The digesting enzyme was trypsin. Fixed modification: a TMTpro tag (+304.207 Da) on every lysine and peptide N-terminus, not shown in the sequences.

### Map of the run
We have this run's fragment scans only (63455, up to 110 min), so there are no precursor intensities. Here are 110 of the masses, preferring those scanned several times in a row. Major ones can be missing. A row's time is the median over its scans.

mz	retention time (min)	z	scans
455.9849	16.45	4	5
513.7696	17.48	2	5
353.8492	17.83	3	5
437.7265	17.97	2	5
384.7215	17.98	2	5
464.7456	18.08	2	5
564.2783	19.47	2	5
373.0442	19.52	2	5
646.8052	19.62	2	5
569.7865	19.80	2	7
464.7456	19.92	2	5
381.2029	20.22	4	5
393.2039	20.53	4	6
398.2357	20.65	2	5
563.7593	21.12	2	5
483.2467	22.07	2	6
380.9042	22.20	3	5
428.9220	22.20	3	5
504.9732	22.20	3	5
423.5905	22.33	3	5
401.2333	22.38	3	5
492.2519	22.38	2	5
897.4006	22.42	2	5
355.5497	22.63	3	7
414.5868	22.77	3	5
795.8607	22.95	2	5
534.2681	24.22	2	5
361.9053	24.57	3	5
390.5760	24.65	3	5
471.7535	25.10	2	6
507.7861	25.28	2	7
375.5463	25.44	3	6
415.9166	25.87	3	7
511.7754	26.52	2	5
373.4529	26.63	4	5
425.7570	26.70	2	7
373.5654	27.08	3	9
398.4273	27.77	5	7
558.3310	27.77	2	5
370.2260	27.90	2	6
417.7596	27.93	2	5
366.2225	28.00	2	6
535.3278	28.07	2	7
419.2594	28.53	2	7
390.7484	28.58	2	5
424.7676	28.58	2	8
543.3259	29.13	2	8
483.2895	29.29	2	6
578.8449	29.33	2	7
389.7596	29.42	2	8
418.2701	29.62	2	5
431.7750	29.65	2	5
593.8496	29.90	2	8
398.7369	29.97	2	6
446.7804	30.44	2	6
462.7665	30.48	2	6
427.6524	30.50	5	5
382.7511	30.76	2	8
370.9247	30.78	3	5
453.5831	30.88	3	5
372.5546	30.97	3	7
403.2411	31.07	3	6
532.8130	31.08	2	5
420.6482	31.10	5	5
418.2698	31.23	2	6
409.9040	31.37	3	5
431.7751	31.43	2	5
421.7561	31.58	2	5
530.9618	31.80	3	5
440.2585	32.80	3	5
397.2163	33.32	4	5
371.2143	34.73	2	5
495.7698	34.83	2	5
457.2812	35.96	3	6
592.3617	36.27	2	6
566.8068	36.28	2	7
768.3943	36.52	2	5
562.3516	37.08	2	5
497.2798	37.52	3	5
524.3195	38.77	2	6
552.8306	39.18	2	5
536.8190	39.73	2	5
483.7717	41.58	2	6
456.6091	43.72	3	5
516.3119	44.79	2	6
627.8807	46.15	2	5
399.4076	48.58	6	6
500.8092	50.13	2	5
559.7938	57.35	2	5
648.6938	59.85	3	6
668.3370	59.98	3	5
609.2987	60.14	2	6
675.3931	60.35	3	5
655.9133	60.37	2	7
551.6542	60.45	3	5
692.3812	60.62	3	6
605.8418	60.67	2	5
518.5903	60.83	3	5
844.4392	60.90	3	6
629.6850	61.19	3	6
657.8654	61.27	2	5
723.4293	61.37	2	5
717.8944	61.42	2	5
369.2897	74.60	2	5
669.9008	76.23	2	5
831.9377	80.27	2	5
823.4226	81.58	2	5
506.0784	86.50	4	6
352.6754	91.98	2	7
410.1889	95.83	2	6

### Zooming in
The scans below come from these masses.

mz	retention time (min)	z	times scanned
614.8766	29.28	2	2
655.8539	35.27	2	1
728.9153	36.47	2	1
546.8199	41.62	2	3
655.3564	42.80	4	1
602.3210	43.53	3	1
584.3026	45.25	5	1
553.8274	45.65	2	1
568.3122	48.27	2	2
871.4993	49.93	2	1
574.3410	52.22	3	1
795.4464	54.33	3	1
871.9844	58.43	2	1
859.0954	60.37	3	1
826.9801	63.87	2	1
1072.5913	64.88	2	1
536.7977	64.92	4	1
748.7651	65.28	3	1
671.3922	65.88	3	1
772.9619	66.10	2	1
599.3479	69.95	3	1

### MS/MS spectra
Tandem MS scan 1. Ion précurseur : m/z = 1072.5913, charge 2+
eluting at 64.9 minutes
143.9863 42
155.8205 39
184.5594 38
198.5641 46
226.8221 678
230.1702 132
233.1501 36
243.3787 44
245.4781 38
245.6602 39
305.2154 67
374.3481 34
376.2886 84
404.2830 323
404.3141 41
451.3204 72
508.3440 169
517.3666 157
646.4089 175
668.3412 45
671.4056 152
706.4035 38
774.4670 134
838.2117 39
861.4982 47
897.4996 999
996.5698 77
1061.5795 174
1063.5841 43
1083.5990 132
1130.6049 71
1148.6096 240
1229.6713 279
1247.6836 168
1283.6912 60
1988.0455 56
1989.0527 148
Top candidate: VLEQSAESVPEYGK
Confidence: confident, 99%
Fragment ions:
305.2154	cleaved tag
376.2886	a1
404.2830	b1
451.3204	y1
508.3440	y2
517.3666	b2
646.4089	b3
671.4056	y3
774.4670	b4
861.4982	b5
897.4996	y5
996.5698	y6
1061.5795	b7
1063.5841	precursor-H2O^2
1083.5990	y7
1130.6049	b8-H2O
1148.6096	b8
1229.6713	b9-H2O
1247.6836	b9
1283.6912	y9

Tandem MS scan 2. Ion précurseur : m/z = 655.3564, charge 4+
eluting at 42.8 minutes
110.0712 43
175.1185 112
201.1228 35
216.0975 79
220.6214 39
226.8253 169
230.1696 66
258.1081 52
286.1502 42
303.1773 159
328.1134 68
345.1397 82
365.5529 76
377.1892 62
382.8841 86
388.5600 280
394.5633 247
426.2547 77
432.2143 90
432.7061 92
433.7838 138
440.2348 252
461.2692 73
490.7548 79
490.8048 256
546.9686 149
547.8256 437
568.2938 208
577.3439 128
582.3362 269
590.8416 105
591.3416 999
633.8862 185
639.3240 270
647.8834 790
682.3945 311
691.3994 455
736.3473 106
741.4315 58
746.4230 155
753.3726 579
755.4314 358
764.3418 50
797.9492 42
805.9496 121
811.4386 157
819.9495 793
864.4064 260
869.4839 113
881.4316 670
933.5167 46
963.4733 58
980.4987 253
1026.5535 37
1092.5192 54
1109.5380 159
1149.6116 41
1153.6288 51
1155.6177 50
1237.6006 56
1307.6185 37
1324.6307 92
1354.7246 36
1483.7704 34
Top candidate: EKNNSLSQEVQNAQHQR
Confidence: fairly confident, 90%
Fragment ions:
110.0712	imm. H
175.1185	y1
201.1228	int(SL)
216.0975	int(SQ)
220.6214	y3^2
258.1081	int(QE)
286.1502	y2-NH3
303.1773	y2
345.1397	int(SQE)
377.1892	y6^2
432.7061	y7-NH3^2
433.7838	b2^2
440.2348	y3
490.7548	y8^2
490.8048	b3^2
547.8256	b4^2
568.2938	y4
582.3362	b5-H2O^2
591.3416	b5^2
647.8834	b6^2
682.3945	b7-H2O^2
691.3994	b7^2
736.3473	y6-NH3
746.4230	b8-H2O^2
753.3726	y6
755.4314	b8^2
811.4386	b9-NH3^2
819.9495	b9^2
864.4064	y7-NH3
869.4839	b10^2
881.4316	y7
933.5167	b11^2
963.4733	y8-NH3
980.4987	y8
1092.5192	y9-NH3
1109.5380	y9
1149.6116	b15-H2O^2
1237.6006	y10
1324.6307	y11

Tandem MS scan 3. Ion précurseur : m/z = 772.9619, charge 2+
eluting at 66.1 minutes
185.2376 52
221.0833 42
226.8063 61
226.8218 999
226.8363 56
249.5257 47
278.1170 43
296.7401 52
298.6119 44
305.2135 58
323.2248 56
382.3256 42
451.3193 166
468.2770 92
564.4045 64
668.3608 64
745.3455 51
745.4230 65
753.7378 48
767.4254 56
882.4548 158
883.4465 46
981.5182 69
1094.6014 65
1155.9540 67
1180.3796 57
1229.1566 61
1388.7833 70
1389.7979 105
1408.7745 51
Top candidate: YAQ(deam)VDVIK
Confidence: confident, 98%
Fragment ions:
305.2135	cleaved tag
451.3193	y1
468.2770	b1
564.4045	y2
668.3608	b3
767.4254	b4
882.4548	b5
981.5182	b6
1094.6014	b7

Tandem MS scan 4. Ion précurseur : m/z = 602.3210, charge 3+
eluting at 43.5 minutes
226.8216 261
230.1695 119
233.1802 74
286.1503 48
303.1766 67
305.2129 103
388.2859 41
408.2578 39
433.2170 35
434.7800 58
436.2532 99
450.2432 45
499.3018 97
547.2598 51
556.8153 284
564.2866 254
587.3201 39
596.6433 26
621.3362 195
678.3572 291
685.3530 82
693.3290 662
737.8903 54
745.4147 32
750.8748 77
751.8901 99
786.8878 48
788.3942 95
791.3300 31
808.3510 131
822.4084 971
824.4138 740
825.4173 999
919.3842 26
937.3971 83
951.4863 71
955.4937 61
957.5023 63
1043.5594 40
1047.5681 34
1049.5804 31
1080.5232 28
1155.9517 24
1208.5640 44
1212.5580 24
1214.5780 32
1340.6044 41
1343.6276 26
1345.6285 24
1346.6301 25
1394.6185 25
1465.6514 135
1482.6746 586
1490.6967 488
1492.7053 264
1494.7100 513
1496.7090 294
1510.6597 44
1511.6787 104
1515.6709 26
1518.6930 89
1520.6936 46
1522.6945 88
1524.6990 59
Top candidate: MKEDENFQR
Confidence: confident, 99%
Fragment ions:
286.1503	y2-NH3
303.1766	y2
305.2129	cleaved tag
408.2578	a1
433.2170	y3-NH3
434.7800	b2^2
436.2532	b1
450.2432	y3
499.3018	b3^2
547.2598	y4-NH3
556.8153	b4^2
564.2866	y4
596.6433	precursor-NH3^3
621.3362	b5^2
678.3572	b6^2
685.3530	y8^2
693.3290	y5
751.8901	b7^2
791.3300	y6-NH3
808.3510	y6
919.3842	y7-H2O
937.3971	y7

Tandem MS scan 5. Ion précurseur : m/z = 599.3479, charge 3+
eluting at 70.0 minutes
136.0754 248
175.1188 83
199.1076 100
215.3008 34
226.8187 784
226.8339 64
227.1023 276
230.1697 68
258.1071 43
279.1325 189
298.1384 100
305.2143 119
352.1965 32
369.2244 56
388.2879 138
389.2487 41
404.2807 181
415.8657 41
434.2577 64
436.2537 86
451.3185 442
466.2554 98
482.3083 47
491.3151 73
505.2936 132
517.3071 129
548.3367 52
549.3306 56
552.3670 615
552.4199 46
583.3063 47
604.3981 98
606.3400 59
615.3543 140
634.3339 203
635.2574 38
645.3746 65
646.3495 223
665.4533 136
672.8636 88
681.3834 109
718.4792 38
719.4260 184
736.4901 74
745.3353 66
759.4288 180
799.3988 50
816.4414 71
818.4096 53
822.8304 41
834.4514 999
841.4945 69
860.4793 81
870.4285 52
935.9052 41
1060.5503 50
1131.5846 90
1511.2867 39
Top candidate: VSLDDPEALTK
Confidence: confident, 99%
Fragment ions:
298.1384	int(PEA)
305.2143	cleaved tag
404.2807	b1
451.3185	y1
491.3151	b2
552.3670	y2
604.3981	b3
665.4533	y3
718.4792	y4-H2O
719.4260	b4
736.4901	y4
816.4414	b5-H2O
834.4514	b5
1060.5503	b7
1131.5846	b8
Probably co-isolated: MYPEEPVYLPPR (3+), giving y1 175.1188, y3 369.2244, y4 482.3083, y5 645.3746, y7 841.4945

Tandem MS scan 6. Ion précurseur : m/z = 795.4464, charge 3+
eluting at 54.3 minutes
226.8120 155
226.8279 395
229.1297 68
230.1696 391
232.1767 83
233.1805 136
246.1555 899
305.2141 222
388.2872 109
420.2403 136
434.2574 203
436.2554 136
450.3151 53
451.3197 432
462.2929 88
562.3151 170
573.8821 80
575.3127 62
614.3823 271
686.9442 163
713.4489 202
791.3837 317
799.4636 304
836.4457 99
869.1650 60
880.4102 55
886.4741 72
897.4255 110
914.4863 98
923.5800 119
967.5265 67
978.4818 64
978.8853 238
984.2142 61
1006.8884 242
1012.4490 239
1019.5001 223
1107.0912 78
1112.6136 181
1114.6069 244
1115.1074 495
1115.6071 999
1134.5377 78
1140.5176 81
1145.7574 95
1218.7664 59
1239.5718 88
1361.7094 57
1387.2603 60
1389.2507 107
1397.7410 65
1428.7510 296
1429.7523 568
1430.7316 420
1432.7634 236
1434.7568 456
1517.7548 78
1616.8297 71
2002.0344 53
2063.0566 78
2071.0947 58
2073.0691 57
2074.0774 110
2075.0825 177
Top candidate: EQYGDDQVKVYK
Confidence: confident, 99%
Fragment ions:
305.2141	cleaved tag
434.2574	b1
451.3197	y1
562.3151	b2
614.3823	y2
686.9442	y6^2
713.4489	y3
836.4457	b9^2
897.4255	b5
1012.4490	b6
1140.5176	b7
1145.7574	y4
1239.5718	b8

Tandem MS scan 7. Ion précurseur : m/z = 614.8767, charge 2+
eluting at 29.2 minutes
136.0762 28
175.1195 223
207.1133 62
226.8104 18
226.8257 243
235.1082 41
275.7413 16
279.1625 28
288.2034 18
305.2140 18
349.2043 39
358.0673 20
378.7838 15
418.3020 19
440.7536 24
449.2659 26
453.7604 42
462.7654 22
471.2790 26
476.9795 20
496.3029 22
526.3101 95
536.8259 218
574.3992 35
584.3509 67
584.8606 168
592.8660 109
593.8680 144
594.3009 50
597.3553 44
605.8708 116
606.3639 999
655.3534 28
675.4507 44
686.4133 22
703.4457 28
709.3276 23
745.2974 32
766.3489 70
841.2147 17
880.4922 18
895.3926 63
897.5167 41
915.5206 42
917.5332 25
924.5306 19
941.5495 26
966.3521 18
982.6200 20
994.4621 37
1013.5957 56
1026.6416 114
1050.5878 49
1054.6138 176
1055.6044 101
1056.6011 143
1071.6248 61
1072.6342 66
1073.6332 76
Top candidate: IREHTLR
Confidence: fairly confident, 95%
Fragment ions:
175.1195	y1
288.2034	y2
305.2140	cleaved tag
418.3020	b1
462.7654	b5-NH3^2
471.2790	b5^2
526.3101	y4
574.3992	b2
605.8708	precursor-H2O^2
606.3639	precursor-NH3^2
655.3534	y5
675.4507	a3
686.4133	b3-NH3
703.4457	b3
924.5306	b5-NH3
941.5495	b5

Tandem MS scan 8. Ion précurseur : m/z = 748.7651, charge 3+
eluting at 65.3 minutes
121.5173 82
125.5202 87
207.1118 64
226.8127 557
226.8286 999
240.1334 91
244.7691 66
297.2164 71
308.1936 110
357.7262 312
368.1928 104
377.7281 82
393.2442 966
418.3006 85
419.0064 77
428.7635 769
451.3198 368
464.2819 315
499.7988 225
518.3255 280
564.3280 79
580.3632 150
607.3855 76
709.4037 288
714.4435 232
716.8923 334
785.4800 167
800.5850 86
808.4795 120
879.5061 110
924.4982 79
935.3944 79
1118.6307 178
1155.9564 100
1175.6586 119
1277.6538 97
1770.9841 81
Top candidate: AAAPVAAAAAGPAAAVEEK
Confidence: confident, 99%
Fragment ions:
240.1334	int(AAP)
451.3198	y1
518.3255	b3
580.3632	y2
709.4037	y3
714.4435	b5
785.4800	b6
808.4795	y4
879.5061	y5
1118.6307	y8
1175.6586	y9

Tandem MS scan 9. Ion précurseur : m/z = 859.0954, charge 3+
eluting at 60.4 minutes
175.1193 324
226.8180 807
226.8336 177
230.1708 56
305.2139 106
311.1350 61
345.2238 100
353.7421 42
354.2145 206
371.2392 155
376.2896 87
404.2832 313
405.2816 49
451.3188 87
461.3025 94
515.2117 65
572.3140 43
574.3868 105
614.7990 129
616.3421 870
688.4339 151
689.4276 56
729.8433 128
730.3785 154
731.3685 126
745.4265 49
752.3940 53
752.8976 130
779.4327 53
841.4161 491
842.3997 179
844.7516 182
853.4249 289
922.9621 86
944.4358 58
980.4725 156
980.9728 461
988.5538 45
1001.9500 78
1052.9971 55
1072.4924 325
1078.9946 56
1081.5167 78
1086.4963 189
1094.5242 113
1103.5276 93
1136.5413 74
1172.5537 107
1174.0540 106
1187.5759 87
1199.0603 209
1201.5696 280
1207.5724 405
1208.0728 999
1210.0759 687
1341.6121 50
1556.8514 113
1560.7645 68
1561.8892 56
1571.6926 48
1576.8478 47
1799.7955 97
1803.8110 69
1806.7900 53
Top candidate: VGLNWNETERPDEDGSTPVR
Confidence: confident, 99%
Fragment ions:
175.1193	y1
305.2139	cleaved tag
354.2145	y3-NH3
371.2392	y3
376.2896	a1
404.2832	b1
461.3025	b2
574.3868	b3
614.7990	y11^2
616.3421	y6
688.4339	b4
729.8433	y13^2
731.3685	y7
752.3940	b10^2
842.3997	y8-H2O
853.4249	precursor-NH3^3
922.9621	b13^2
944.4358	y16^2
980.4725	b14^2
988.5538	b6
1072.4924	y10
1086.4963	y19^2
1094.5242	b17-NH3^2

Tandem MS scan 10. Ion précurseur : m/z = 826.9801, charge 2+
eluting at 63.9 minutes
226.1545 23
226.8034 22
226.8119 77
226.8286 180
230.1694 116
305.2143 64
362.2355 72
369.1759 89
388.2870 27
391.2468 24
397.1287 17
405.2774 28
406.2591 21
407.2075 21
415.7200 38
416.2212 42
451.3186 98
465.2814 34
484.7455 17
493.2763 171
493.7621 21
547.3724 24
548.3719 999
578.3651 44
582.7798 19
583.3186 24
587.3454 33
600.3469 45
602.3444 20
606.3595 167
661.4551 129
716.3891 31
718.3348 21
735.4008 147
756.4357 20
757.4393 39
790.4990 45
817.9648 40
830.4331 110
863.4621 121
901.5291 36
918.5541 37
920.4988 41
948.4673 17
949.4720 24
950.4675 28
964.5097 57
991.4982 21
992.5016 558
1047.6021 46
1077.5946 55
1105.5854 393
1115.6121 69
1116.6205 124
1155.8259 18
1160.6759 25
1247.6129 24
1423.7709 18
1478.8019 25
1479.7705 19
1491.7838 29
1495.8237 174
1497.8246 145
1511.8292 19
Top candidate: GMIEQEIPK
Confidence: confident, 99%
Fragment ions:
305.2143	cleaved tag
362.2355	b1
451.3186	y1
465.2814	a2
493.2763	b2
548.3719	y2
578.3651	a3
606.3595	b3
661.4551	y3
735.4008	b4
790.4990	y4
863.4621	b5
901.5291	y5-NH3
918.5541	y5
964.5097	a6
992.5016	b6
1047.6021	y6
1077.5946	a7
1105.5854	b7
1160.6759	y7

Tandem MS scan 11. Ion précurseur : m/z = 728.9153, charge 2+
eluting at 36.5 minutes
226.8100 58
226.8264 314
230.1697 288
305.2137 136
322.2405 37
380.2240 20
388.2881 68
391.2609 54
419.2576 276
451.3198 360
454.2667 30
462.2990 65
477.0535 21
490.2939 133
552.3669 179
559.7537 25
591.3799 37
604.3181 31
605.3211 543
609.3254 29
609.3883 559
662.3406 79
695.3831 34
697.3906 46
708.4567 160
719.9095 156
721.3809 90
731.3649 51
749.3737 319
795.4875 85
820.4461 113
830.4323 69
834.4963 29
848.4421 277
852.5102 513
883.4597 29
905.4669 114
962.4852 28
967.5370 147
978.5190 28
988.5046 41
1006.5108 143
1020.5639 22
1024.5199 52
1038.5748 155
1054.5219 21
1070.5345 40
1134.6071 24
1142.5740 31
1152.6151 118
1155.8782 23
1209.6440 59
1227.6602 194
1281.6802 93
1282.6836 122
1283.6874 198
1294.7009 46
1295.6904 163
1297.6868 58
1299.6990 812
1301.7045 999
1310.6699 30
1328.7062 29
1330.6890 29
Top candidate: NADGSVGTK
Confidence: confident, 99%
Fragment ions:
305.2137	cleaved tag
391.2609	a1
419.2576	b1
451.3198	y1
462.2990	a2
490.2939	b2
552.3669	y2
591.3799	y3-H2O
605.3211	b3
609.3883	y3
662.3406	b4
708.4567	y4
719.9095	precursor-H2O^2
721.3809	a5
731.3649	b5-H2O
749.3737	b5
795.4875	y5
820.4461	a6
830.4323	b6-H2O
834.4963	y6-H2O
848.4421	b6
852.5102	y6
905.4669	b7
967.5370	y7
978.5190	a8
988.5046	b8-H2O
1006.5108	b8
1020.5639	y8-H2O
1038.5748	y8

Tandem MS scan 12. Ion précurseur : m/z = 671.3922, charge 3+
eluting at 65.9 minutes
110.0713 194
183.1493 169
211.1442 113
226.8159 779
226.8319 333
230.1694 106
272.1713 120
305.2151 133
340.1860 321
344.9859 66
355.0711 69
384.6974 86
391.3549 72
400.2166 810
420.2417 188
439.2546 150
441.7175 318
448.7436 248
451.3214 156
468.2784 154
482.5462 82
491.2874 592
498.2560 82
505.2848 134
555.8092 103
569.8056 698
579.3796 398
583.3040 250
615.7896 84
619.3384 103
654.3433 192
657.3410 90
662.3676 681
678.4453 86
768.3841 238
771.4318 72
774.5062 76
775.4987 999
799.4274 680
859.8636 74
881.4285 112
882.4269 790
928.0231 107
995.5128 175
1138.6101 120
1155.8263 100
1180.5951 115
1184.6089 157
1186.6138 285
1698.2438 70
Top candidate: DLEHPIEVPVGKA
Confidence: confident, 99%
Fragment ions:
110.0713	imm. H
183.1493	int(PI-CO)
211.1442	int(PI)
305.2151	cleaved tag
340.1860	int(PIE)
400.2166	b4^2
420.2417	b1
439.2546	int(PIEV)
448.7436	b5^2
505.2848	b6^2
569.8056	b7^2
579.3796	y3
619.3384	b8^2
662.3676	b3
678.4453	y4
771.4318	a4
775.4987	y5
799.4274	b4
1138.6101	b7

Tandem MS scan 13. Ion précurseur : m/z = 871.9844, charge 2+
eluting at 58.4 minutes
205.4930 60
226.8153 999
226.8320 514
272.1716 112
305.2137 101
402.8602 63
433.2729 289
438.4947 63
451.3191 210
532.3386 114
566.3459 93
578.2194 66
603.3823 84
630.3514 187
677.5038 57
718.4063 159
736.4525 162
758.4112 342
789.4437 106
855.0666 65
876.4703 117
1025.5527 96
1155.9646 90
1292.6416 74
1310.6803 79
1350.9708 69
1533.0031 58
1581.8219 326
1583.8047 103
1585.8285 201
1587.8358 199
Top candidate: QVADASMGLDK
Confidence: confident, 99%
Fragment ions:
305.2137	cleaved tag
433.2729	b1
451.3191	y1
532.3386	b2
566.3459	y2
603.3823	b3
718.4063	b4
736.4525	y4
789.4437	b5
876.4703	b6
1025.5527	y7
1292.6416	b10
1310.6803	y10

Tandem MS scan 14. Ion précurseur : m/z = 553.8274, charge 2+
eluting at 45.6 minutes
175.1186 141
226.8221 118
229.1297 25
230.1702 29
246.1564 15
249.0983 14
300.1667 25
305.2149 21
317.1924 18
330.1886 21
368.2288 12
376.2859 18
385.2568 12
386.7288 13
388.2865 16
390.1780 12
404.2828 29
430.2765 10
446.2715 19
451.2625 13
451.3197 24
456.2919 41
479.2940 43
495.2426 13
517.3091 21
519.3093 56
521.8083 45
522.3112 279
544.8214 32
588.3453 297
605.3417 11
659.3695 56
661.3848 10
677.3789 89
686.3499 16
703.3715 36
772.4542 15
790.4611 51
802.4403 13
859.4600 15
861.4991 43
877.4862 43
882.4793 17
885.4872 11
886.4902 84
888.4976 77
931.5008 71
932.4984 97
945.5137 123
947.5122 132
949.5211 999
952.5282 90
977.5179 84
Top candidate: VDASLAAR
Confidence: confident, 99%
Fragment ions:
175.1186	y1
229.1297	y2-NH3
246.1564	y2
300.1667	y3-NH3
305.2149	cleaved tag
317.1924	y3
376.2859	a1
404.2828	b1
430.2765	y4
517.3091	y5
519.3093	b2
544.8214	precursor-H2O^2
588.3453	y6
659.3695	b4-H2O
677.3789	b4
686.3499	y7-NH3
703.3715	y7
772.4542	b5-H2O
790.4611	b5
861.4991	b6

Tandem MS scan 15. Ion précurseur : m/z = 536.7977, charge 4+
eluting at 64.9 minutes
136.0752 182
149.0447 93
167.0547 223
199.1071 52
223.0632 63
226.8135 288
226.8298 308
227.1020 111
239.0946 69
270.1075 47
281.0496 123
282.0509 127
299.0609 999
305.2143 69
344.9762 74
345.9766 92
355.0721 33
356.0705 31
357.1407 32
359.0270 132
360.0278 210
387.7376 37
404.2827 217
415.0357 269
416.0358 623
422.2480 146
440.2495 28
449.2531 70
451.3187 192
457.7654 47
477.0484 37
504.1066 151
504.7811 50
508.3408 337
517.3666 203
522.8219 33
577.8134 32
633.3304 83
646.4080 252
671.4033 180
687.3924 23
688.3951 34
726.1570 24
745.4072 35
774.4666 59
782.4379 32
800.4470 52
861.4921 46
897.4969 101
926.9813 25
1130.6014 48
The same neutral mass as scan 1, in a different charge state and at about the same time. The peaks in common include scan 1's b2, b3, b4, b5, y1, y2, y3 and y5.
Top candidate: VLEQSAESVPEYGK
Confidence: confident, 99%
Fragment ions:
136.0752	imm. Y
305.2143	cleaved tag
404.2827	b1
440.2495	y5-H2O^2
449.2531	y5^2
451.3187	y1
508.3408	y2
517.3666	b2
646.4080	b3
671.4033	y3
774.4666	b4
782.4379	y4-H2O
800.4470	y4
861.4921	b5
897.4969	y5
1130.6014	b8-H2O

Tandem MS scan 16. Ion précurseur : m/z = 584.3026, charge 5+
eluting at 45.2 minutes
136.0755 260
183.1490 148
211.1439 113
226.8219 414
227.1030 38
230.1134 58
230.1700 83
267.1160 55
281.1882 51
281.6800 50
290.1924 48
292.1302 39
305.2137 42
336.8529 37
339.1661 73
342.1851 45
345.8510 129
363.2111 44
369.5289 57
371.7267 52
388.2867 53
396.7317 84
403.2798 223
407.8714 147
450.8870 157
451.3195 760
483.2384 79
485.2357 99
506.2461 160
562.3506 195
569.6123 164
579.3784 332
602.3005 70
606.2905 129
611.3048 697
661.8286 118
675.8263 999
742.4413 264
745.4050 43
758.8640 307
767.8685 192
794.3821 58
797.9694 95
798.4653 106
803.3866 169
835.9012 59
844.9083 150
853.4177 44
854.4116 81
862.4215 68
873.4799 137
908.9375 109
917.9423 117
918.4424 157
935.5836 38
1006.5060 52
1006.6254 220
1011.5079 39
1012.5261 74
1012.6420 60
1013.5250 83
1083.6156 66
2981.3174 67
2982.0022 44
Top candidate: RHGHNEADEPSATQPLMYQK
Confidence: confident, 99%
Fragment ions:
136.0755	imm. Y
183.1490	int(PL-CO)
211.1439	int(PL)
227.1030	int(EP)
230.1134	int(TQ)
281.6800	y2-NH3^2
290.1924	y2^2
292.1302	int(YQ)
305.2137	cleaved tag
342.1851	int(PLM)
345.8510	b6^3
363.2111	y3-NH3^2
369.5289	b7^3
371.7267	y3^2
396.7317	b4^2
407.8714	b8^3
450.8870	b9^3
451.3195	y1
483.2384	b10^3
485.2357	int(PSATQ)
562.3506	y2-NH3
569.6123	b13^3
579.3784	y2
602.3005	b8-H2O^2
611.3048	b8^2
675.8263	b9^2
742.4413	y3
758.8640	b11-H2O^2
767.8685	b11^2
794.3821	b12-H2O^2
803.3866	b12^2
844.9083	b13-H2O^2
873.4799	y4
908.9375	b14-H2O^2
917.9423	b14^2
918.4424	b14^2+i
1006.5060	y15^2
1083.6156	y6

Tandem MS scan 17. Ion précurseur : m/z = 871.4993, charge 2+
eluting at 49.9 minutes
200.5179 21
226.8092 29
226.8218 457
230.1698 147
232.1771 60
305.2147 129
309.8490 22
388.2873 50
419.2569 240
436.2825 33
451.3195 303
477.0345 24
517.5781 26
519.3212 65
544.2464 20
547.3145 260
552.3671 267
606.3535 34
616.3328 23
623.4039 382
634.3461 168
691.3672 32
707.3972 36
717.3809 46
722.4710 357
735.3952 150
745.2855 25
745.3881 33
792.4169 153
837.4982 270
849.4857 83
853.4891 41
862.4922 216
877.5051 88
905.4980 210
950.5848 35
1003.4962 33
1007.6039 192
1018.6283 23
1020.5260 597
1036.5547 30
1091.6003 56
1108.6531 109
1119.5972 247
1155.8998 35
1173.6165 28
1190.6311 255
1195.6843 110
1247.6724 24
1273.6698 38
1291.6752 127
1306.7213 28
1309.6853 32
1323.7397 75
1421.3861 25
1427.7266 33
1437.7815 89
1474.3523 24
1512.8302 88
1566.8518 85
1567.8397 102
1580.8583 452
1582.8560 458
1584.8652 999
Top candidate: NQSTGIDVATK
Confidence: confident, 99%
Fragment ions:
305.2147	cleaved tag
419.2569	b1
451.3195	y1
519.3212	a2
547.3145	b2
552.3671	y2
606.3535	a3
616.3328	b3-H2O
623.4039	y3
634.3461	b3
707.3972	a4
717.3809	b4-H2O
722.4710	y4
735.3952	b4
792.4169	b5
837.4982	y5
862.4922	precursor-H2O^2
877.5051	a6
905.4980	b6
950.5848	y6
1003.4962	b7-NH3
1007.6039	y7
1020.5260	b7
1091.6003	a8
1108.6531	y8
1119.5972	b8
1190.6311	b9
1195.6843	y9
1273.6698	b10-H2O
1291.6752	b10
1306.7213	y10-NH3
1323.7397	y10

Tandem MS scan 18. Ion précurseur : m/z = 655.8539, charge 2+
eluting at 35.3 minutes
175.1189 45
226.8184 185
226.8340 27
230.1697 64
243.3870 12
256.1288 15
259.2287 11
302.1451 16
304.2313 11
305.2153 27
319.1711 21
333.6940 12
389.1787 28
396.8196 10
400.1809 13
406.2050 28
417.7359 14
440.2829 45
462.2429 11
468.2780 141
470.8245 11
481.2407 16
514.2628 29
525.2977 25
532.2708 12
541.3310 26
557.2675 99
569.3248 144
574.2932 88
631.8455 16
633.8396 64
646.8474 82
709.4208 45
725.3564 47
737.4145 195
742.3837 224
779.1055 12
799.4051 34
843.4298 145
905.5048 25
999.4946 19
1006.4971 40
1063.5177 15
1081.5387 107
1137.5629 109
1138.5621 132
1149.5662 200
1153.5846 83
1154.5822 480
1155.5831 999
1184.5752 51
Top candidate: YTPAPASGSR
Confidence: confident, 99%
Fragment ions:
175.1189	y1
256.1288	int(PAS)
302.1451	y3-NH3
305.2153	cleaved tag
319.1711	y3
389.1787	y4-NH3
400.1809	int(PASGS)
406.2050	y4
440.2829	a1
468.2780	b1
481.2407	int(PAPASG)
541.3310	a2
557.2675	y6-NH3
569.3248	b2
574.2932	y6
646.8474	precursor-H2O^2
709.4208	a4
725.3564	y8-NH3
737.4145	b4
742.3837	y8
843.4298	y9
905.5048	b6

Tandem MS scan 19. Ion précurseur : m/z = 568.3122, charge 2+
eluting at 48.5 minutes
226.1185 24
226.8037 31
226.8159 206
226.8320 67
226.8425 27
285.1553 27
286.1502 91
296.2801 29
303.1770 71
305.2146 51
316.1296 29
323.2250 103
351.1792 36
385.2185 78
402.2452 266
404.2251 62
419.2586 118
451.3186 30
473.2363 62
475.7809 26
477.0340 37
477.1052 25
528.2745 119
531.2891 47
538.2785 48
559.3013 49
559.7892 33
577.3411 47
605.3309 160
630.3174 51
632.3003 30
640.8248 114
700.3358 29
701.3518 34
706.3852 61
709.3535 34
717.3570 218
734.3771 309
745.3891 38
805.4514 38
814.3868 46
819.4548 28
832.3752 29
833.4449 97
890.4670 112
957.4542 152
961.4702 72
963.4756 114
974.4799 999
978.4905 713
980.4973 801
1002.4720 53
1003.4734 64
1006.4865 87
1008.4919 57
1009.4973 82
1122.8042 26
Top candidate: NWEVGAR
Confidence: confident, 98%
Fragment ions:
286.1502	y3-NH3
303.1770	y3
305.2146	cleaved tag
385.2185	y4-NH3
402.2452	y4
419.2586	b1
531.2891	y5
559.3013	precursor-H2O^2
577.3411	a2
605.3309	b2
700.3358	y6-NH3
706.3852	a3
734.3771	b3
805.4514	a4
833.4449	b4
890.4670	b5

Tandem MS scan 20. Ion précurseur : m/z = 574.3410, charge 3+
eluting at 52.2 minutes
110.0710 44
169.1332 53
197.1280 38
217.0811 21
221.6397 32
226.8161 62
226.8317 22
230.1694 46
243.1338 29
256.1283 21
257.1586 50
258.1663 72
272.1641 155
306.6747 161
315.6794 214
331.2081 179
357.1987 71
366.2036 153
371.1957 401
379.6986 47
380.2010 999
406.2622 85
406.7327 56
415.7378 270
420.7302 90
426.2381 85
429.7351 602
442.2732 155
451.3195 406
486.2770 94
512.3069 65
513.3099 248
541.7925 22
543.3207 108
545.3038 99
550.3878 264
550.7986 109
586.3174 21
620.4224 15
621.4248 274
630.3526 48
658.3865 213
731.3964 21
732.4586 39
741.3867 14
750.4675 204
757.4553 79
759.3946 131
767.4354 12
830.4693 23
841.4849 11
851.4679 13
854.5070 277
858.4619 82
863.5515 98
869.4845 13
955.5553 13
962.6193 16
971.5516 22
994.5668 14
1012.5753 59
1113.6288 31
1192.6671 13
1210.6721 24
Top candidate: THSEVLEAVK
Confidence: confident, 99%
Fragment ions:
110.0710	imm. H
217.0811	int(SE)
243.1338	int(LE)
272.1641	b2^2
306.6747	b3-H2O^2
315.6794	b3^2
371.1957	b4-H2O^2
380.2010	b4^2
406.2622	b1
420.7302	b5-H2O^2
429.7351	b5^2
451.3195	y1
486.2770	b6^2
541.7925	b7-H2O^2
543.3207	b2
550.3878	y2
550.7986	b7^2
586.3174	b8^2
621.4248	y3
630.3526	b3
658.3865	y9^2
731.3964	a4
732.4586	y4-H2O
741.3867	b4-H2O
750.4675	y4
759.3946	b4
830.4693	a5
858.4619	b5
863.5515	y5
962.6193	y6
971.5516	b6
Probably co-isolated: HAPTGTPVLVDGVR (3+), giving y3 331.2081, b2 513.3099, y5 545.3038, y7 757.4553, y8 854.5070, b6 869.4845, y9 955.5553, y10 1012.5753, y11 1113.6288, y12 1210.6721

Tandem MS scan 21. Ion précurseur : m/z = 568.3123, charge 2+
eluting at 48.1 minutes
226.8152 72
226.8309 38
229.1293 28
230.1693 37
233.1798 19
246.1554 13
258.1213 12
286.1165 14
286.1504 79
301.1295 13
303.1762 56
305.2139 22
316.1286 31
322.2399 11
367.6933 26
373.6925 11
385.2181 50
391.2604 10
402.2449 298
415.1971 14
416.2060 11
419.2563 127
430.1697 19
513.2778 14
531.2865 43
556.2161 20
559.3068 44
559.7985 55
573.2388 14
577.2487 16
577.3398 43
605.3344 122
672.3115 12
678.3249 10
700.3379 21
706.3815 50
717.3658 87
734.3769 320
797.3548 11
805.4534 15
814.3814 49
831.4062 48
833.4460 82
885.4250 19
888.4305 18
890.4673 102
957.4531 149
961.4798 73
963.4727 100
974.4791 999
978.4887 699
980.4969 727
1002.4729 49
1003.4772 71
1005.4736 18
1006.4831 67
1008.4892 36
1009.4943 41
Same precursor as scan 19 and at about the same time. Recurring here: that scan's b1, b2, b3, b4, b5, y3, y4 and y5.
Top candidate: NWEVGAR
Confidence: confident, 99%
Fragment ions:
229.1293	y2-NH3
246.1554	y2
286.1504	y3-NH3
303.1762	y3
305.2139	cleaved tag
385.2181	y4-NH3
391.2604	a1
402.2449	y4
415.1971	int(WEV)
419.2563	b1
513.2778	y5-H2O
531.2865	y5
559.3068	precursor-H2O^2
559.7985	precursor-NH3^2
577.3398	a2
605.3344	b2
700.3379	y6-NH3
706.3815	a3
717.3658	y6
734.3769	b3
805.4534	a4
833.4460	b4
890.4673	b5

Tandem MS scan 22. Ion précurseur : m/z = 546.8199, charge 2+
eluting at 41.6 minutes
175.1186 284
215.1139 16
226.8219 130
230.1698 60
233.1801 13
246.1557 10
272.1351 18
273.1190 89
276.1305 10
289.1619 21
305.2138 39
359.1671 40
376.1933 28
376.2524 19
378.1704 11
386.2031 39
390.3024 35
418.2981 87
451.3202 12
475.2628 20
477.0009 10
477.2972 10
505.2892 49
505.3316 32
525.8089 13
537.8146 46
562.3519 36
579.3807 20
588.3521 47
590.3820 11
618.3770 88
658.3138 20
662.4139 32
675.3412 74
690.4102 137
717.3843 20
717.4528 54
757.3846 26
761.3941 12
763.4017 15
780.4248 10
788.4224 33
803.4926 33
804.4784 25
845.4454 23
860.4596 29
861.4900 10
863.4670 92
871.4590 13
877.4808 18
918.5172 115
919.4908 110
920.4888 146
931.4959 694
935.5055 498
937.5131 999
Top candidate: AELVSGGR
Confidence: confident, 99%
Fragment ions:
175.1186	y1
215.1139	y2-NH3
272.1351	y3-NH3
289.1619	y3
305.2138	cleaved tag
359.1671	y4-NH3
376.1933	y4
376.2524	b1
475.2628	y5
477.2972	a2
505.2892	b2
537.8146	precursor-H2O^2
588.3521	y6
590.3820	a3
618.3770	b3
717.3843	y7
717.4528	b4
804.4784	b5
861.4900	b6
918.5172	b7

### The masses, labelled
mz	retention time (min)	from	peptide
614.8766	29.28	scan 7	IREHTLR
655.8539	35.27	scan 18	YTPAPASGSR
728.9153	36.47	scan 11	NADGSVGTK
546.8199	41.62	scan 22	AELVSGGR
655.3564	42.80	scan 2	EKNNSLSQEVQNAQHQR
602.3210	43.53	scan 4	MKEDENFQR
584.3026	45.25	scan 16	RHGHNEADEPSATQPLMYQK
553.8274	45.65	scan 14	VDASLAAR
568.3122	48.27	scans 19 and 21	NWEVGAR
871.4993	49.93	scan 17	NQSTGIDVATK
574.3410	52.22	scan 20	THSEVLEAVK
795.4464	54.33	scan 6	EQYGDDQVKVYK
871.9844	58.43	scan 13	QVADASMGLDK
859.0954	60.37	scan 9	VGLNWNETERPDEDGSTPVR
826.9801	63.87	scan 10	GMIEQEIPK
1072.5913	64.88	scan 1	VLEQSAESVPEYGK
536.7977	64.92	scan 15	VLEQSAESVPEYGK
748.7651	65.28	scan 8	AAAPVAAAAAGPAAAVEEK
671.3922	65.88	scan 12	DLEHPIEVPVGKA
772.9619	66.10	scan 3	YAQ(deam)VDVIK
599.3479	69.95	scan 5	VSLDDPEALTK